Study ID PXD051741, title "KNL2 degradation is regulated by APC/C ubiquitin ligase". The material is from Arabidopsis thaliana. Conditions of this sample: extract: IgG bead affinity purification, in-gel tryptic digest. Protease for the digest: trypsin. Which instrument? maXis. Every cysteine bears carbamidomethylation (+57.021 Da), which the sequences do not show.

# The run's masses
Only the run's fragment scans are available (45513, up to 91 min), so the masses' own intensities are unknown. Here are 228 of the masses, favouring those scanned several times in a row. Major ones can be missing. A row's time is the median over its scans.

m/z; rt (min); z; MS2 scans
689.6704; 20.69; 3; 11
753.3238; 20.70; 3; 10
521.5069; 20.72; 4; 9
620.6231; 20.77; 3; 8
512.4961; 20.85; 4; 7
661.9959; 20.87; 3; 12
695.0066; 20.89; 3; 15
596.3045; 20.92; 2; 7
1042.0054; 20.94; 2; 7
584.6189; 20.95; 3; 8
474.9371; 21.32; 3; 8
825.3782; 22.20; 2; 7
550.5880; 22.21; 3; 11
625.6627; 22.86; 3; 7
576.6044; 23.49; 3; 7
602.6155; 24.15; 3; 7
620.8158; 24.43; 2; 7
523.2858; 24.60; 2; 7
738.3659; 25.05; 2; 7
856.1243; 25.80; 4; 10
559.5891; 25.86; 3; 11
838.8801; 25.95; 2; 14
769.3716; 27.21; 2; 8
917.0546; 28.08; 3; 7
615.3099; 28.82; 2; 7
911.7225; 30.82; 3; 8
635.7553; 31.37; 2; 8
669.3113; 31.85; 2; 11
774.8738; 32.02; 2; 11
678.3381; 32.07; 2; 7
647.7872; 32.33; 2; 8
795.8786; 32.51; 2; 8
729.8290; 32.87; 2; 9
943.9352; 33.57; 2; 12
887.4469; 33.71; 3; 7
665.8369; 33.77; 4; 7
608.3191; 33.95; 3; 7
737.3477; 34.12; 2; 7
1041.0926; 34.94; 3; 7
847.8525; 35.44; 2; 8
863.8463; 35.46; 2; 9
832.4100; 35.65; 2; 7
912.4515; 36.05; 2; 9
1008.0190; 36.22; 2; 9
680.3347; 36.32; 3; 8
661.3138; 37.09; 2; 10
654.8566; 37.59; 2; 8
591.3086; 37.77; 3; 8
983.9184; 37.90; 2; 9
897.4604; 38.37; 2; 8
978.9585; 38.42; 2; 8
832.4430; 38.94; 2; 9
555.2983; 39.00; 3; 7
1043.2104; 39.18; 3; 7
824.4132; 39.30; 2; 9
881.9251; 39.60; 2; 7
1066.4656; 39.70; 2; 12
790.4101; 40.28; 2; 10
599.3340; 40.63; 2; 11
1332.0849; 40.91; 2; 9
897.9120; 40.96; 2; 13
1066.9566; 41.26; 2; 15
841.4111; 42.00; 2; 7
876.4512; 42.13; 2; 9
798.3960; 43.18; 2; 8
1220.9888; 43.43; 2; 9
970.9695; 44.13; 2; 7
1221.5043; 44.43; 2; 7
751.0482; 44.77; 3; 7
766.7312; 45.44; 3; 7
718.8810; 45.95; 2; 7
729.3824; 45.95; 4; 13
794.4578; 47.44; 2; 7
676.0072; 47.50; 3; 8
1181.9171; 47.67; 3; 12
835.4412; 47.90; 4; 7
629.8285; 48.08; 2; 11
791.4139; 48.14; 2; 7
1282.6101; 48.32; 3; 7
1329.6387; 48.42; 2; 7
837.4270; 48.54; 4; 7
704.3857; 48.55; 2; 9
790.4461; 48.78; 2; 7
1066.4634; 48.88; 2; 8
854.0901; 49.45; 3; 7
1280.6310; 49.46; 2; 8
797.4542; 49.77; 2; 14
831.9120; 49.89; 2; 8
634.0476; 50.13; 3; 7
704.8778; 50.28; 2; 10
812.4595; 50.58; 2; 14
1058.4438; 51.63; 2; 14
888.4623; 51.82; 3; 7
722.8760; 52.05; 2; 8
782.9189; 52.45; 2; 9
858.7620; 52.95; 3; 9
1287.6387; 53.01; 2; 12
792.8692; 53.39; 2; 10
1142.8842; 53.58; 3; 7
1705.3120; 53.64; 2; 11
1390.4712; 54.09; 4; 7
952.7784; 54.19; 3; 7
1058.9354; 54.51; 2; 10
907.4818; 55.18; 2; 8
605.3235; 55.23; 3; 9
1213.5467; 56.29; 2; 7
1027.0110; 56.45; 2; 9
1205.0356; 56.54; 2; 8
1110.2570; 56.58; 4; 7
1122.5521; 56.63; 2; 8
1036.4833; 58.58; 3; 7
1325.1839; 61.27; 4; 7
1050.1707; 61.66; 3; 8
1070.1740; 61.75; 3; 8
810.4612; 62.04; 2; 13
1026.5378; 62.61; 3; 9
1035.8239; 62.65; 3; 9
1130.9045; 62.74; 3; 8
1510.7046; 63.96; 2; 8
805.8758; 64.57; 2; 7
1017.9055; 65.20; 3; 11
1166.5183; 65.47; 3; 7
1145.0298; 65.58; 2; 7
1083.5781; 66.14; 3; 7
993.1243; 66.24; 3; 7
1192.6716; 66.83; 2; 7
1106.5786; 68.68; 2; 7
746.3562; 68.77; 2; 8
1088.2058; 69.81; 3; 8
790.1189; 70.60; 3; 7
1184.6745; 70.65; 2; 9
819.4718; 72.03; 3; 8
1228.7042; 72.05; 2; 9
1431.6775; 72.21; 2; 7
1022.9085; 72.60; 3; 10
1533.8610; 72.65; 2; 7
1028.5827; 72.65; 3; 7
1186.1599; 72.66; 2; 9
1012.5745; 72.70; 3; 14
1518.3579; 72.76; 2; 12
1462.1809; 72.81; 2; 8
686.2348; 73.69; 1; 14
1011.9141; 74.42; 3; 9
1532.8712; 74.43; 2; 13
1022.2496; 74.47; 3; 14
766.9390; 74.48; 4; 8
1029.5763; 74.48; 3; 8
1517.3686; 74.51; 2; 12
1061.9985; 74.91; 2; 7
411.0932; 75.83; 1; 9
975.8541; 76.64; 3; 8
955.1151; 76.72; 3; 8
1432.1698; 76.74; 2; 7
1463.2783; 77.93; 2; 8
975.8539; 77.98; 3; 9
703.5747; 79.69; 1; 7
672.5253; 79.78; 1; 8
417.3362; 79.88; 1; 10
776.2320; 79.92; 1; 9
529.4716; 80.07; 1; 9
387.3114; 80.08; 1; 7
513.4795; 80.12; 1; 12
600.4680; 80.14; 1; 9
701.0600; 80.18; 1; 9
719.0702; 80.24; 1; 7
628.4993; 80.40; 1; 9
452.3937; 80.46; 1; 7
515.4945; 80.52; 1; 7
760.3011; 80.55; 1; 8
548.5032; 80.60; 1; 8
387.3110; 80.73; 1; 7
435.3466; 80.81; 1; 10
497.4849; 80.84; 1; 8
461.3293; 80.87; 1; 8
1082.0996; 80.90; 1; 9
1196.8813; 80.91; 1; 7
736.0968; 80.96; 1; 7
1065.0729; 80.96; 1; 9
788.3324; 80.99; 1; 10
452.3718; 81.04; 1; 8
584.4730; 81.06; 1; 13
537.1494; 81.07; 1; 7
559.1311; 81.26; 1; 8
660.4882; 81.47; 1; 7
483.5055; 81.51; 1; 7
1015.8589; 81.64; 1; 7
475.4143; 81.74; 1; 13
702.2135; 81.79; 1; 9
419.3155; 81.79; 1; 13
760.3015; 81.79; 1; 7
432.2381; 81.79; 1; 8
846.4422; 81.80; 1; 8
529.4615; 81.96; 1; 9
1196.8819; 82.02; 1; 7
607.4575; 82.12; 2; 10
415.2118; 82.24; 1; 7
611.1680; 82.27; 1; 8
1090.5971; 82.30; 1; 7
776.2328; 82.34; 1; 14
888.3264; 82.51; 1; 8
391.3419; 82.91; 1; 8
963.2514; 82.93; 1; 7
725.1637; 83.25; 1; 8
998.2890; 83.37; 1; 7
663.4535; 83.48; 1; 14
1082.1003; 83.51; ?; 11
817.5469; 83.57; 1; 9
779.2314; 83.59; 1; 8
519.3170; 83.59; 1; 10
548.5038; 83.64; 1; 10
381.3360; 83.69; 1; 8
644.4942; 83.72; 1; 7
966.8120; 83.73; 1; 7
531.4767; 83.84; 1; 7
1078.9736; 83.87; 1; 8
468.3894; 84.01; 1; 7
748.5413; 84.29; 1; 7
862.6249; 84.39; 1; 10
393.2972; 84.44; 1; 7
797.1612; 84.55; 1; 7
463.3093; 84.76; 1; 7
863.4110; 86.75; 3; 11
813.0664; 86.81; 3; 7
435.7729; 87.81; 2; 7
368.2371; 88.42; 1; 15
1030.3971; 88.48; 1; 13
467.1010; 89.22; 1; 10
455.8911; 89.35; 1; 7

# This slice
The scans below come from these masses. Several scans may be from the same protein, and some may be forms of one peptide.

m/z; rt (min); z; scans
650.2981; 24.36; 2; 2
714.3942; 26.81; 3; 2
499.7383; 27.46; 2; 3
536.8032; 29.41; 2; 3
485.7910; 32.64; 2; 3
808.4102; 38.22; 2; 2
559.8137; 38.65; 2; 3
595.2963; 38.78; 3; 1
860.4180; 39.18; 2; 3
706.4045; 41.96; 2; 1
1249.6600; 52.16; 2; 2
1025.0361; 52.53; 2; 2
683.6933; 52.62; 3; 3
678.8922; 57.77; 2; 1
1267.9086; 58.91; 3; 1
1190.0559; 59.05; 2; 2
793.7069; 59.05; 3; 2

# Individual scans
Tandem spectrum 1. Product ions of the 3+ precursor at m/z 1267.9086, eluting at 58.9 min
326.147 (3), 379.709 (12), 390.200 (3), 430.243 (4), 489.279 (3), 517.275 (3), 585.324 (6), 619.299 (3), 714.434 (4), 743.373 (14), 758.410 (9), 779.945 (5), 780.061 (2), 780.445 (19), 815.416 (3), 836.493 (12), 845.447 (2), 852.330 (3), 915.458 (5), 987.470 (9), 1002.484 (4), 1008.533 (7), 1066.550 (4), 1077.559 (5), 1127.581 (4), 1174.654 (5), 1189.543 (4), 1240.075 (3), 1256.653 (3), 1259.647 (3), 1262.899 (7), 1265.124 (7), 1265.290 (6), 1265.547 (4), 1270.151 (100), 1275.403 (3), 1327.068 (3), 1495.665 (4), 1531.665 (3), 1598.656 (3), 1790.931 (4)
Best candidate: GMYMLFDDDQDNNLRPQEIEDLFSTAPESPWK
Chance of being right: 60%
Source protein: Mitochondrial Rho GTPase 1 (MIRO1, Q8RXF8), if the peptide is right
Peak labels:
y3: 430.243
y4: 517.275
y6: 743.373
y8: 915.458
y17^2: 987.470
y9: 1002.484
b22^2: 1327.068

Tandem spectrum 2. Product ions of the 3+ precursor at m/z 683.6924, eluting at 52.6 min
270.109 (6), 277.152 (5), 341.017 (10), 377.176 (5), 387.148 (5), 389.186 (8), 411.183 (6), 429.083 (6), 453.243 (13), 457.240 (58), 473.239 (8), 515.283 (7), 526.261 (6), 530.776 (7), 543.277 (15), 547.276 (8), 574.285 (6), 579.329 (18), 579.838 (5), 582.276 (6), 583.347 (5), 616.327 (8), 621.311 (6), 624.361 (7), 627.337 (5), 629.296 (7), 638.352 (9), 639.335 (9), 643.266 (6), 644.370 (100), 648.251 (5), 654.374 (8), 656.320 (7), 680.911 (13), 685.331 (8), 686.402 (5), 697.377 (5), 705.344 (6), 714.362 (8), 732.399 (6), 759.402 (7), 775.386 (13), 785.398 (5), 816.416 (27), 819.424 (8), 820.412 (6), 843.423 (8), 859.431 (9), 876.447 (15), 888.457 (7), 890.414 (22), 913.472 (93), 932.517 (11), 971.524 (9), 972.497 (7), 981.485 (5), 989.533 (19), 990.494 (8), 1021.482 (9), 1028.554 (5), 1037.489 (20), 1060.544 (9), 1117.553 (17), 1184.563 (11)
Best candidate: SVENLIYIGFPGDPSTAIR
Chance of being right: 90%
Source protein: Mitochondrial Rho GTPase 1 (MIRO1, Q8RXF8)
Peak labels:
int(PGD): 270.109
y9^2: 457.240
a5: 515.283
b5-NH3: 526.261
y10^2: 530.776
b5: 543.277
y6-NH3: 627.337
b6-H2O: 638.352
b6-NH3: 639.335
y6: 644.370
y7: 759.402
y8: 816.416
b7: 819.424
y9: 913.472
b8: 932.517
b9-H2O: 971.524
b9-NH3: 972.497
b9: 989.533
y10: 1060.544
y11: 1117.553

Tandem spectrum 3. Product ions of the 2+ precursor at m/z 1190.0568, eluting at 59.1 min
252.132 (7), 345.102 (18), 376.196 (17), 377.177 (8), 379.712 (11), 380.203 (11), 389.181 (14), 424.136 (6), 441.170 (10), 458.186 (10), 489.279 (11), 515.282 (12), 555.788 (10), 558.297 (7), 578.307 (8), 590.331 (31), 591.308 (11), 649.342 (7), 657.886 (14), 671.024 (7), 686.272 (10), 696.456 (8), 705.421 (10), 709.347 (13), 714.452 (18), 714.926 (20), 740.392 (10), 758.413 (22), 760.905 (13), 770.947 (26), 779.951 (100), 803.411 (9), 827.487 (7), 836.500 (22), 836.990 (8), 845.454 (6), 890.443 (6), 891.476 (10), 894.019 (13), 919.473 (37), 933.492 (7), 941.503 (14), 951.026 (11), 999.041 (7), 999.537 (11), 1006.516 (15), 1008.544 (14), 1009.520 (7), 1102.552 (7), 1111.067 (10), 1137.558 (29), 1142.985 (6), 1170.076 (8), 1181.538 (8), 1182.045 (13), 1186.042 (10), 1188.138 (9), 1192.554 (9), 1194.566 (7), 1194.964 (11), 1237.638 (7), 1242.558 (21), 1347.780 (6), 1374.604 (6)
Best candidate: DDNNQVSLEQVMSPIMQQFR
Chance of being right: 90%
Source protein: Mitochondrial Rho GTPase 1 (MIRO1, Q8RXF8)
Peak labels:
b3: 345.102
y4: 578.307
b6: 686.272
y5: 709.347
y7: 919.473
y8: 1006.516
y9: 1137.558
parent-NH3^2: 1181.538
parent-NH3^2 isotope: 1182.045
b11: 1242.558

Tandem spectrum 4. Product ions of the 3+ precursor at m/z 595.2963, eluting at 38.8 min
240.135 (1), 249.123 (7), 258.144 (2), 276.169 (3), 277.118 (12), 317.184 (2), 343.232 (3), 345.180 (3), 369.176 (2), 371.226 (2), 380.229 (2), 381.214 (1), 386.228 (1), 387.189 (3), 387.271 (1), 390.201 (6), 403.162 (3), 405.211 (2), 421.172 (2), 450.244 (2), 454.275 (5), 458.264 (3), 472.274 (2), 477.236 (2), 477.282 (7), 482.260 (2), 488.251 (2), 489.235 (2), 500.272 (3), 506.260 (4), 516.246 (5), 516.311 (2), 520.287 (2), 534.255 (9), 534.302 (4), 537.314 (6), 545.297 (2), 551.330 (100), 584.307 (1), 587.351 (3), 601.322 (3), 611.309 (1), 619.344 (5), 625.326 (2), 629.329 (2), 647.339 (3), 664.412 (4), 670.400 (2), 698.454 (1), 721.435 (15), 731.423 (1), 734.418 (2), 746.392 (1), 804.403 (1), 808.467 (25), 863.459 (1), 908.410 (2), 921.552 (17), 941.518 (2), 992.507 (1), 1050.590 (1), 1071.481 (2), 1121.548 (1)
Best candidate: YELEKEEEFAEIVR
Chance of being right: 90%
Source protein: Replication protein A 70 kDa DNA-binding subunit A (RPA1A, Q9SKI4)
Peak labels:
y3: 387.271
y4: 516.311
y5: 587.351
y10^2: 625.326
y6: 734.418
y12^2: 746.392
y7: 863.459
y8: 992.507
y9: 1121.548

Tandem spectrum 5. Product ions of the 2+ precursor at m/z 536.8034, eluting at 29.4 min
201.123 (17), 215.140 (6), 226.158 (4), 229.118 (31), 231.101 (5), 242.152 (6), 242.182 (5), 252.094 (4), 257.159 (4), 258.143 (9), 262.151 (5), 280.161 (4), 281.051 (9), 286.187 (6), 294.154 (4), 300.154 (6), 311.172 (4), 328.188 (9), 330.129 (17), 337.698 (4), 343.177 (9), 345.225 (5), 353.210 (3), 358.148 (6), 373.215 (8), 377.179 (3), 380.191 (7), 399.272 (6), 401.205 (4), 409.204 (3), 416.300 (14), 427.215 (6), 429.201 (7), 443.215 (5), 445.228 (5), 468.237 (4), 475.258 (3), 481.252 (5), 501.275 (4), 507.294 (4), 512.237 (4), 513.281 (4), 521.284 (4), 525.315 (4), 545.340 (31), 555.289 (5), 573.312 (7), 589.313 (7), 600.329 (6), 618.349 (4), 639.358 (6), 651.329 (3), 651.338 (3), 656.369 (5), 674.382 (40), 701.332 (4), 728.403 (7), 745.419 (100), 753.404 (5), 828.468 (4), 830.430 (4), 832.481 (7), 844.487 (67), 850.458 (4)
Best candidate: DIVAEELKR
Chance of being right: 99%
Source protein: Mitochondrial Rho GTPase 1 (MIRO1, Q8RXF8)
Peak labels:
a2: 201.123
b2: 229.118
y2-NH3: 286.187
int(VAE): 300.154
b3: 328.188
int(AEE): 330.129
y5^2: 337.698
y6^2: 373.215
y3-NH3: 399.272
y3: 416.300
int(VAEE): 429.201
int(AEEL): 443.215
y4: 545.340
y5-H2O: 656.369
y5: 674.382
y6: 745.419
y7: 844.487

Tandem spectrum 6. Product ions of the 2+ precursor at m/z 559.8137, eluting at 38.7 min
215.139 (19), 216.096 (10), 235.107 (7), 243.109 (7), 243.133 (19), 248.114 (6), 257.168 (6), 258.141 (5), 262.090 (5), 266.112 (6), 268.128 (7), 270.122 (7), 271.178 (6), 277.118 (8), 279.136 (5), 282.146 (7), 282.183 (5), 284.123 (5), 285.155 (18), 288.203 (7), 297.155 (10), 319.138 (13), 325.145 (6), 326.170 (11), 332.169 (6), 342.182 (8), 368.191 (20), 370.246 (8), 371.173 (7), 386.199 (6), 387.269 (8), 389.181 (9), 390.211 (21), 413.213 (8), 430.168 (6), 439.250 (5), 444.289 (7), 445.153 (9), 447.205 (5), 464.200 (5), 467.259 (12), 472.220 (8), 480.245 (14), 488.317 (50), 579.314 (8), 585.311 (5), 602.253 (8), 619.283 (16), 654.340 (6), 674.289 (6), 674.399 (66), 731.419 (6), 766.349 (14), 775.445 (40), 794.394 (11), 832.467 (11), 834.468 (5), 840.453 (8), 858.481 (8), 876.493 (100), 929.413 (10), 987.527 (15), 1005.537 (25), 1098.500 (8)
Best candidate: LETTWTVLR
Chance of being right: 99%
Source protein: Mitochondrial Rho GTPase 1 (MIRO1, Q8RXF8)
Peak labels:
a2: 215.139
b2: 243.133
y2-NH3: 271.178
y2: 288.203
b3-H2O: 326.170
y3-NH3: 370.246
int(TTW-H2O): 371.173
y3: 387.269
int(TTW): 389.181
y4: 488.317
y5: 674.399
y6: 775.445
y7-H2O: 858.481
y7: 876.493
y8-H2O: 987.527
y8: 1005.537

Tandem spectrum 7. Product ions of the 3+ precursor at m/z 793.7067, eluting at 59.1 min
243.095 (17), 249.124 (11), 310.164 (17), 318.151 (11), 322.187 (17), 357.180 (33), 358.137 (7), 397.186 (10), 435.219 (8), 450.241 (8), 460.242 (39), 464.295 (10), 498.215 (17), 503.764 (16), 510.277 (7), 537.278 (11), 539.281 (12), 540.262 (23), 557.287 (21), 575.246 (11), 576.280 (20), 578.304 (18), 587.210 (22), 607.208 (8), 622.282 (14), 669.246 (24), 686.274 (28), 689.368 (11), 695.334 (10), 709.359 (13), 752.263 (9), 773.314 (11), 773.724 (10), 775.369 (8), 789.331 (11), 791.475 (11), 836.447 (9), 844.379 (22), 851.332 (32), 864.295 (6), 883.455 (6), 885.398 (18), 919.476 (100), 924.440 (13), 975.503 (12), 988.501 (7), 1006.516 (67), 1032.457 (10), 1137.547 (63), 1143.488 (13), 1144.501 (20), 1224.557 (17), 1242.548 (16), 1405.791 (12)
Same neutral mass as scan 3, at another charge and at about the same time. Shared peaks include scan 3's b6, b11, y4, y5, y7, y8 and y9.
Best candidate: DDNNQVSLEQVMSPIMQQFR
Chance of being right: 99%
Source protein: Mitochondrial Rho GTPase 1 (MIRO1, Q8RXF8)
Peak labels:
y2: 322.187
y3: 450.241
y7^2: 460.242
y8^2: 503.764
y4: 578.304
b5: 587.210
b6-NH3: 669.246
b6: 686.274
y5: 709.359
b7: 773.314
y7: 919.476
y8-H2O: 988.501
y8: 1006.516
y9: 1137.547
b10: 1143.488
b11-H2O: 1224.557
b11: 1242.548

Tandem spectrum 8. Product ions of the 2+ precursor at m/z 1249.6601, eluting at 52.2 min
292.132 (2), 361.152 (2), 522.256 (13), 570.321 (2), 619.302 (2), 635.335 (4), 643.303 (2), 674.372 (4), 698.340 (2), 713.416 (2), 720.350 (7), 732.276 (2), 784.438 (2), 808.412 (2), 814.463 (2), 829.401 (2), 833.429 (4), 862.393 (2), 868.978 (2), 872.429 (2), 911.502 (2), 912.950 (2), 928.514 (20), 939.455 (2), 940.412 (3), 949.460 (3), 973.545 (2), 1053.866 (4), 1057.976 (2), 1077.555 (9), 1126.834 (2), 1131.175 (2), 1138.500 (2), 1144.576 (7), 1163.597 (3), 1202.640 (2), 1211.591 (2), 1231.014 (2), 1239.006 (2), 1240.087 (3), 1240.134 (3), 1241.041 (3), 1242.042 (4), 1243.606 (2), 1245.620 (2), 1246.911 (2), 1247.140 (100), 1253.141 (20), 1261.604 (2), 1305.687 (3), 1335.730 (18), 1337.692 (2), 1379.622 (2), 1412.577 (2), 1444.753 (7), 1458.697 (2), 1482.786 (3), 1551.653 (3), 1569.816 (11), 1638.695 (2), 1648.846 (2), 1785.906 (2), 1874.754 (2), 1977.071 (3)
Best candidate: SSLIVAAATDSFPPNVPPVLPDYK
Chance of being right: 90%
Source protein: Mitochondrial Rho GTPase 1 (MIRO1, Q8RXF8)
Peak labels:
y4: 522.256
y5: 635.335
b8: 713.416
b9: 814.463
y8: 928.514
b12: 1163.597
y12: 1335.730
y13: 1482.786
y14: 1569.816
y16: 1785.906
b20: 1977.071

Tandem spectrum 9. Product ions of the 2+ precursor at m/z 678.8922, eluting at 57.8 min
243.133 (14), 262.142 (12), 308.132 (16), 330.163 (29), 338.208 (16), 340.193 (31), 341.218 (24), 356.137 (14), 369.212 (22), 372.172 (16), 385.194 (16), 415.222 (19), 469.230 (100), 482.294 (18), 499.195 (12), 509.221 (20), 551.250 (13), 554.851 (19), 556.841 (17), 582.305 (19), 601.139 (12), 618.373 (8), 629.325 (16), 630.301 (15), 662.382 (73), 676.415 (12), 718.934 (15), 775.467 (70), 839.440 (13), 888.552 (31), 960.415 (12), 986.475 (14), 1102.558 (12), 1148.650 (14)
Best candidate: [Delta:H(2)C(2)]-LAEELLPSAIFK
Chance of being right: 40%
Source protein: Mitochondrial Rho GTPase 1 (MIRO1, Q8RXF8), if the peptide is right
Peak labels:
int(EL): 243.133
b3: 340.193
int(LPSA): 369.212
int(EEL): 372.172
b4: 469.230
b5: 582.305
y6: 662.382
y7: 775.467
y8: 888.552

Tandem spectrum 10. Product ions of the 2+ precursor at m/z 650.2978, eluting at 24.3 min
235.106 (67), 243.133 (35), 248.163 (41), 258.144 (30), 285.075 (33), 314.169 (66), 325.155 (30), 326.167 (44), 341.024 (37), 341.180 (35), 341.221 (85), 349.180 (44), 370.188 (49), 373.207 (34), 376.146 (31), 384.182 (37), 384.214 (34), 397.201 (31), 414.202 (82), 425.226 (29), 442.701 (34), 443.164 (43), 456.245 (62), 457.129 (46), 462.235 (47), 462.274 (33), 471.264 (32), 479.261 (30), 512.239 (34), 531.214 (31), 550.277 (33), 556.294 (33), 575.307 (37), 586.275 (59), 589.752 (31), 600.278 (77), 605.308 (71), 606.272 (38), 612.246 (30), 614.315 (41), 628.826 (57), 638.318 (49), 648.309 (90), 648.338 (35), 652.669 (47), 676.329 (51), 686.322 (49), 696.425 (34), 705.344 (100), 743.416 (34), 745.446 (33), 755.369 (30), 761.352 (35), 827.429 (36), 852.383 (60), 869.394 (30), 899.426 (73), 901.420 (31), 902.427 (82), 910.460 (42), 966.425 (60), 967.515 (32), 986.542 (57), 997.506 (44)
Best candidate: YAVNM[Oxidation]VDESGAK
Chance of being right: 90%
Source protein: Mitochondrial Rho GTPase 1 (MIRO1, Q8RXF8)
Peak labels:
b2: 235.106
y3-NH3: 258.144
y6: 606.272
y7: 705.344
y8: 852.383
y9-CH4SO: 902.427
y9: 966.425

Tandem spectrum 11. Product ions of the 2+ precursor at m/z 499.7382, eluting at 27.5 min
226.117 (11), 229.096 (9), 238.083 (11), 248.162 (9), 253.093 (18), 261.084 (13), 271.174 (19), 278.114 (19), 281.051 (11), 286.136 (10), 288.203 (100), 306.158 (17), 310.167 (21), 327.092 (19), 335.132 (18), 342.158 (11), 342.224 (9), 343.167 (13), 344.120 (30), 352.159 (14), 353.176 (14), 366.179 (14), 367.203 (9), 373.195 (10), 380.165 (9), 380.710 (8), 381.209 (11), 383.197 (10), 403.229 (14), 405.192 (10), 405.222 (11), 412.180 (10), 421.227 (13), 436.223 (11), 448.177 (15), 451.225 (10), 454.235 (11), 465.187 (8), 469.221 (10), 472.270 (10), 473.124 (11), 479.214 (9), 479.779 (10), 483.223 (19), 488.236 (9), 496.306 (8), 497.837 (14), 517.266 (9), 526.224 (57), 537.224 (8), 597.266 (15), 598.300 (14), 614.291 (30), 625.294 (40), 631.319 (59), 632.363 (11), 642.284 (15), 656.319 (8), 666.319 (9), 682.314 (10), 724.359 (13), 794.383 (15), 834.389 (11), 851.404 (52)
Best candidate: FGYNNDIR
Chance of being right: 99%
Source protein: Mitochondrial Rho GTPase 1 (MIRO1, Q8RXF8)
Peak labels:
y2-NH3: 271.174
y2: 288.203
int(NND): 344.120
y3: 403.229
y4: 517.266
y5-NH3: 614.291
y5: 631.319
y6: 794.383
y7-NH3: 834.389
y7: 851.404

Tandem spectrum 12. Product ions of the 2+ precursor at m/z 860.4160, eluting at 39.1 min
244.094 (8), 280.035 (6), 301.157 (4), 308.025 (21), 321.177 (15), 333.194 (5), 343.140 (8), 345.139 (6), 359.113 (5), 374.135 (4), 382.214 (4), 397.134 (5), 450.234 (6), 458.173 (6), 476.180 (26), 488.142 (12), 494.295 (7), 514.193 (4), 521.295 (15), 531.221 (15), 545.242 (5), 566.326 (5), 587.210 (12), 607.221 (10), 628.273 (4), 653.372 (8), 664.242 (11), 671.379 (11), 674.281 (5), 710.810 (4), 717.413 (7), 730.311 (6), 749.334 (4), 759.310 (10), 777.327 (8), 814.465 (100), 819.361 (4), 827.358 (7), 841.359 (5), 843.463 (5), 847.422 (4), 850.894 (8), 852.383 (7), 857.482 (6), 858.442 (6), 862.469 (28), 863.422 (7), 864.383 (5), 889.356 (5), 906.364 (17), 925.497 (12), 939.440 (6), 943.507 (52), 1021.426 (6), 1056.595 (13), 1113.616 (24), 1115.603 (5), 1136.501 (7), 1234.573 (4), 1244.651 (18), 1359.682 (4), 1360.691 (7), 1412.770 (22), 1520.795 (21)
Best candidate: MTQDMGIEPPVSISSK
Chance of being right: 99%
Source protein: Mitochondrial Rho GTPase 1 (MIRO1, Q8RXF8)
Peak labels:
int(QD): 244.094
y3: 321.177
b3-H2O: 343.140
int(TQD): 345.139
b4-H2O: 458.173
b4: 476.180
int(PPVSI): 494.295
y5: 521.295
b5: 607.221
b6: 664.242
y7: 717.413
a7: 749.334
b7-H2O: 759.310
b7: 777.327
y8: 814.465
b8: 906.364
y9-H2O: 925.497
y9: 943.507
y10: 1056.595
y11: 1113.616
y12: 1244.651
y13: 1359.682
y13 isotope: 1360.691

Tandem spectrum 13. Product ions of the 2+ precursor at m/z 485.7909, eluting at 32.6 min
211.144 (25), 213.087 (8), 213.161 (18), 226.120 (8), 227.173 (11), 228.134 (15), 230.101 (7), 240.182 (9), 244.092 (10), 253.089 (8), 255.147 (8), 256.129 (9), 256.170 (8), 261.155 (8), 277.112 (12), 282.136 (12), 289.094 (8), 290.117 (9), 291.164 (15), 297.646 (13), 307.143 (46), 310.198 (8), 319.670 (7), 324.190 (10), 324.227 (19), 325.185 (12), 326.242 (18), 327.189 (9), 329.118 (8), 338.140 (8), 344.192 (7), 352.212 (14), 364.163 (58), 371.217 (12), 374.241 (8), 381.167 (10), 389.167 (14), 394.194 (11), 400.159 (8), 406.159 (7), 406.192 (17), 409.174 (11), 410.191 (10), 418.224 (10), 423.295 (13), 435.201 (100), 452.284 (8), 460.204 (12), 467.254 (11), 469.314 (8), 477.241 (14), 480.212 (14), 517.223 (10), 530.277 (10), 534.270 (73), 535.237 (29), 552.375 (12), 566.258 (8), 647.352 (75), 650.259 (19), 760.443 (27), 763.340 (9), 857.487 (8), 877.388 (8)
Best candidate: IPIIVAGCK
Chance of being right: 99%
Source protein: Mitochondrial Rho GTPase 1 (MIRO1, Q8RXF8)
Peak labels:
b2: 211.144
int(IV): 213.161
int(II): 227.173
int(VAG): 228.134
int(AGC): 289.094
y2-NH3: 290.117
y2: 307.143
b3: 324.227
int(IIV): 326.242
y3: 364.163
int(PIIV): 423.295
y4: 435.201
y5: 534.270
y6: 647.352
y7: 760.443
y8: 857.487

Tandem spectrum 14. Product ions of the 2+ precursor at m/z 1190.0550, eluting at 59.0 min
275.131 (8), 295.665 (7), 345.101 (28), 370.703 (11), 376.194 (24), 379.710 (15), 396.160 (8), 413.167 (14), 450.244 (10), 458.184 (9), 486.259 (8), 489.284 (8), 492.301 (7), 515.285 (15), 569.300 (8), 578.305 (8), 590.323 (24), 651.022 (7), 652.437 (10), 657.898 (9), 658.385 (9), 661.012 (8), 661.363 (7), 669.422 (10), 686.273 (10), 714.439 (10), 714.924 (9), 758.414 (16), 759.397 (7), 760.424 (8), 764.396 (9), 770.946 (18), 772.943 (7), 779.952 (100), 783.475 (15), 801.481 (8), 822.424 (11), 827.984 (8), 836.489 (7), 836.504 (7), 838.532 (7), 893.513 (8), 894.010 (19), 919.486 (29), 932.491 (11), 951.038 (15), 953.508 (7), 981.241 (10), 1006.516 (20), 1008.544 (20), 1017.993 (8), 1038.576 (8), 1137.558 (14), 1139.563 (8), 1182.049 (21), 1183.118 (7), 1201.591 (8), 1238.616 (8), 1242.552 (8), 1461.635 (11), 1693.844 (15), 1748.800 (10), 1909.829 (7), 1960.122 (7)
Same neutral mass as scan 7, in a different charge state and at about the same time. Shared peaks include scan 7's b6, b11, y3, y4, y7, y8 and y9.
Best candidate: DDNNQVSLEQVMSPIMQQFR
Chance of being right: 90%
Source protein: Mitochondrial Rho GTPase 1 (MIRO1, Q8RXF8)
Peak labels:
b3: 345.101
y3: 450.244
y4: 578.305
b6: 686.273
y6: 822.424
y7: 919.486
y8: 1006.516
y17^2: 1017.993
y9: 1137.558
b11: 1242.552
y14: 1693.844

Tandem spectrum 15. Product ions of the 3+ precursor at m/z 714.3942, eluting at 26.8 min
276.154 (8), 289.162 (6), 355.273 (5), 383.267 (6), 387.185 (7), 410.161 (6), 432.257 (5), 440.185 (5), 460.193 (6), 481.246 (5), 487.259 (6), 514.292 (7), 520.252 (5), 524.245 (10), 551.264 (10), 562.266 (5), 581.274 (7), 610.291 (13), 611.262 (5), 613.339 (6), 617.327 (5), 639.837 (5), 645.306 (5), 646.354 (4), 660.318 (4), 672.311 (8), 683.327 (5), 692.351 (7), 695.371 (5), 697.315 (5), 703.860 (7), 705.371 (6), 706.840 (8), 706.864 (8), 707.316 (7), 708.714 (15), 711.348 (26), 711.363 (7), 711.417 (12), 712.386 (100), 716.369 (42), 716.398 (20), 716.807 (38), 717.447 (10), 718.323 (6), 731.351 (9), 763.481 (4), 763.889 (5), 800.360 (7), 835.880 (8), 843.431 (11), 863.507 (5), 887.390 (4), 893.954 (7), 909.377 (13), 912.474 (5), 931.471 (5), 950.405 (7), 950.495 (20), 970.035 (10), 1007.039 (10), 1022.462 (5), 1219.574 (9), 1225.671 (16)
Best candidate: KILTAAQHPHLSIPETEAGK
Chance of being right: 90%
Source protein: Mitochondrial Rho GTPase 1 (MIRO1, Q8RXF8)
Peak labels:
b3: 355.273
y4-NH3: 387.185
b8^2: 432.257
y12^2: 639.837
parent-NH3^3: 708.714
y7: 731.351
y16^2: 843.431
b8: 863.507
y17^2: 893.954
y9: 931.471
y18^2: 950.495
y19^2: 1007.039

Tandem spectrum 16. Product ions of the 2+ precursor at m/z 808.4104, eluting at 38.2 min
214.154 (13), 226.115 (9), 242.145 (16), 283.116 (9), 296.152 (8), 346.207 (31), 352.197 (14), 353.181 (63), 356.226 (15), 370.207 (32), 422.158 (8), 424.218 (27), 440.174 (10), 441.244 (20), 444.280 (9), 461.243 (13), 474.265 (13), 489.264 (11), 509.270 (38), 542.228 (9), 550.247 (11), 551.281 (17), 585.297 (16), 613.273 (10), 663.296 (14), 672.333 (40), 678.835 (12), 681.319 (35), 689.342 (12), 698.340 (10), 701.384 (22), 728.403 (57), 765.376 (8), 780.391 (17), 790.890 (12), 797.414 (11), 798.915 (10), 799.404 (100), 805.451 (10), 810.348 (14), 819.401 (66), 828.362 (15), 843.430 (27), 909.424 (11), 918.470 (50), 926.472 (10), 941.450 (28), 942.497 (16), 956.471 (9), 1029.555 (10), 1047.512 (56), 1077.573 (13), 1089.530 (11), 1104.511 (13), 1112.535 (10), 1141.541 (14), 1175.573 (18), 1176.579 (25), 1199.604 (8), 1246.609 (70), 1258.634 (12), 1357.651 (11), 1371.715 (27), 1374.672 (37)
Best candidate: QLQAQEVFYYAQK
Chance of being right: 99%
Source protein: Mitochondrial Rho GTPase 1 (MIRO1, Q8RXF8)
Peak labels:
a2: 214.154
y3: 346.207
b3-H2O: 352.197
b3-NH3: 353.181
b3: 370.207
b4-NH3: 424.218
b4: 441.244
y4: 509.270
y5: 672.333
y11-H2O^2: 678.835
b6-NH3: 681.319
b6: 698.340
b7-NH3: 780.391
b7: 797.414
parent-H2O^2: 799.404
y6: 819.401
y7: 918.470
b8-H2O: 926.472
y8: 1047.512
b9-H2O: 1089.530
y9: 1175.573
y9 isotope: 1176.579
y10: 1246.609
y11: 1374.672

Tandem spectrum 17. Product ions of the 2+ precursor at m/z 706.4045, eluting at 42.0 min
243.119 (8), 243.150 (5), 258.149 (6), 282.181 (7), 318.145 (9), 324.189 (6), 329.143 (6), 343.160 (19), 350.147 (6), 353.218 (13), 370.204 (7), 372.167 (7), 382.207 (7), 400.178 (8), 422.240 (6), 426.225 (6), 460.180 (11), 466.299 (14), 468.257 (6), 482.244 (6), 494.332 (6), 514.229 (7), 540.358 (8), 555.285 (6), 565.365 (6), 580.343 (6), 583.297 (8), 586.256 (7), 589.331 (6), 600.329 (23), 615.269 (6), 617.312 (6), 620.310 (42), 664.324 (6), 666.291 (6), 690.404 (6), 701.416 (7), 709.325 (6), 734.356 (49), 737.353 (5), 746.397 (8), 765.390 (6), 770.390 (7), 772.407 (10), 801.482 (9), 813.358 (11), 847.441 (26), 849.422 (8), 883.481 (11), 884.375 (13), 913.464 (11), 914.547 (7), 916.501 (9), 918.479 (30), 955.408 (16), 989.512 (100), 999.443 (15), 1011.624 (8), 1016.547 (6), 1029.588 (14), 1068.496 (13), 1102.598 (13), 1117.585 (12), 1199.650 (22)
Best candidate: VIPIAALNPYQGR
Chance of being right: 99%
Source protein: Replication protein A 70 kDa DNA-binding subunit A (RPA1A, Q9SKI4)
Peak labels:
int(PIA): 282.181
int(PIAA): 353.218
int(PIAAL): 466.299
b5: 494.332
b6: 565.365
int(PIAALN): 580.343
y11^2: 600.329
y5: 620.310
y6: 734.356
y7: 847.441
y8: 918.479
y9: 989.512
y10: 1102.598
y11: 1199.650

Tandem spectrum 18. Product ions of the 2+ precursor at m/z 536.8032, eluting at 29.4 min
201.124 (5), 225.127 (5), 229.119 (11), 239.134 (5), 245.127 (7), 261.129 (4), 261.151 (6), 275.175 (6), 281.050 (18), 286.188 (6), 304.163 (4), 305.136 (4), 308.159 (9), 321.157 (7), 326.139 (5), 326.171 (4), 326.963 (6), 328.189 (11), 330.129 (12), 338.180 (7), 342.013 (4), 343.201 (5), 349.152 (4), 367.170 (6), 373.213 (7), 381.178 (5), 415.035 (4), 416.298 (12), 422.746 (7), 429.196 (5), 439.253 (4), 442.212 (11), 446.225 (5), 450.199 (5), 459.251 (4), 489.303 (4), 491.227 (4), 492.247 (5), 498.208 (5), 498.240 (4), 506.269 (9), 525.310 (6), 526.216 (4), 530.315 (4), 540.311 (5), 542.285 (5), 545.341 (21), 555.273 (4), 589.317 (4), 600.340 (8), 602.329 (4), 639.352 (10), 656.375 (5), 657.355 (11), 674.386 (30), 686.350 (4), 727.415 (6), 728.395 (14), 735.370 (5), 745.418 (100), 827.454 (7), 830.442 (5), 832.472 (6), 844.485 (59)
Same precursor as scan 5 and at about the same time. The peaks in common include that scan's b2, b3, y3, y4, y5, y6, y6^2 and y7.
Best candidate: DIVAEELKR
Chance of being right: 99%
Source protein: Mitochondrial Rho GTPase 1 (MIRO1, Q8RXF8)
Peak labels:
a2: 201.124
b2: 229.119
y2-NH3: 286.188
b3: 328.189
int(AEE): 330.129
y6^2: 373.213
y3: 416.298
y7^2: 422.746
int(VAEE): 429.196
y4: 545.341
y5-H2O: 656.375
y5-NH3: 657.355
y5: 674.386
y6-H2O: 727.415
y6-NH3: 728.395
y6: 745.418
y7-NH3: 827.454
y7: 844.485

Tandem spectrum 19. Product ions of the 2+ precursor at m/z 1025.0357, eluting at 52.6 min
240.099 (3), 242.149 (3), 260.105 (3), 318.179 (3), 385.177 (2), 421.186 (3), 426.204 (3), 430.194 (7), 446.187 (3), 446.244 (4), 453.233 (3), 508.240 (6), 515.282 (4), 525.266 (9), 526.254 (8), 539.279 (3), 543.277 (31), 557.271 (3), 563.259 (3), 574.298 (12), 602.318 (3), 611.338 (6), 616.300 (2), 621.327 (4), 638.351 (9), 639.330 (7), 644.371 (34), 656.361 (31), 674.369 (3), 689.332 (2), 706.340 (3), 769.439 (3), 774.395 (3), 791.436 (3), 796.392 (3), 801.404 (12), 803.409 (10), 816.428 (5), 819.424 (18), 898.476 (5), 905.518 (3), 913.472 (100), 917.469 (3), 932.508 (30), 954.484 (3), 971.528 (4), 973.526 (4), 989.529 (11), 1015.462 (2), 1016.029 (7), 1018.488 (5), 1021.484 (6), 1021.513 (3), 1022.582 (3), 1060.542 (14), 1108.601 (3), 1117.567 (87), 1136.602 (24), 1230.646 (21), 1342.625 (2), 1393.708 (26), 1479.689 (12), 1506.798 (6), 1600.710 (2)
Same neutral mass as scan 2, in a different charge state and at about the same time. Shared peaks include scan 2's b7, b8, b9, y6, y8, y9, y10 and y11.
Best candidate: SVENLIYIGFPGDPSTAIR
Chance of being right: 99%
Source protein: Mitochondrial Rho GTPase 1 (MIRO1, Q8RXF8)
Peak labels:
int(IGF): 318.179
b4: 430.194
a5: 515.282
b5-H2O: 525.266
b5-NH3: 526.254
b5: 543.277
b6-H2O: 638.351
b6-NH3: 639.330
y6: 644.371
b6: 656.361
y8: 816.428
b7: 819.424
y9: 913.472
b8: 932.508
b9-H2O: 971.528
b9: 989.529
parent-H2O^2: 1016.029
y10: 1060.542
a10: 1108.601
y11: 1117.567
b10: 1136.602
y12: 1230.646
y13: 1393.708
y14: 1506.798

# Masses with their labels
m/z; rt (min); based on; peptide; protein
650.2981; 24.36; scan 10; YAVNM[Oxidation]VDESGAK; MIRO1
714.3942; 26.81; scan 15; KILTAAQHPHLSIPETEAGK; MIRO1
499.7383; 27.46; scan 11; FGYNNDIR; MIRO1
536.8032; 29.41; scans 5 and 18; DIVAEELKR; MIRO1
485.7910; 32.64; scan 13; IPIIVAGCK; MIRO1
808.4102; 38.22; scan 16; QLQAQEVFYYAQK; MIRO1
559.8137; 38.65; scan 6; LETTWTVLR; MIRO1
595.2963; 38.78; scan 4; YELEKEEEFAEIVR; RPA1A
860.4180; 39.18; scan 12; MTQDMGIEPPVSISSK; MIRO1
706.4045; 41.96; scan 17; VIPIAALNPYQGR; RPA1A
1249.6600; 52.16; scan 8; SSLIVAAATDSFPPNVPPVLPDYK; MIRO1
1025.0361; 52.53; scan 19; SVENLIYIGFPGDPSTAIR; MIRO1
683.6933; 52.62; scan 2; SVENLIYIGFPGDPSTAIR; MIRO1
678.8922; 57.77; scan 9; [Delta:H(2)C(2)]-LAEELLPSAIFK (only a guess); MIRO1, if the peptide is right
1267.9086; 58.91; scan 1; GMYMLFDDDQDNNLRPQEIEDLFSTAPESPWK (uncertain); MIRO1, if the peptide is right
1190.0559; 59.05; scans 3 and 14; DDNNQVSLEQVMSPIMQQFR; MIRO1
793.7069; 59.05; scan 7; DDNNQVSLEQVMSPIMQQFR; MIRO1

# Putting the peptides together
- Scans 2, 3, 5, 6, 7, 8, 10, 11, 12, 13, 14, 15, 16, 18 and 19: 11 peptides of Mitochondrial Rho GTPase 1 (MIRO1, Q8RXF8). These scans cover residues 31-54, 79-87, 121-129, 134-153, 166-178, 278-286, 288-295, 393-411, 466-477, 563-578 and 588-607 of its 648 residues. Scans 1 and 9 may belong here too.
- Scans 4 and 17: 2 peptides of Replication protein A 70 kDa DNA-binding subunit A (RPA1A, Q9SKI4). These scans cover residues 197-209 and 578-591 of its 640 residues.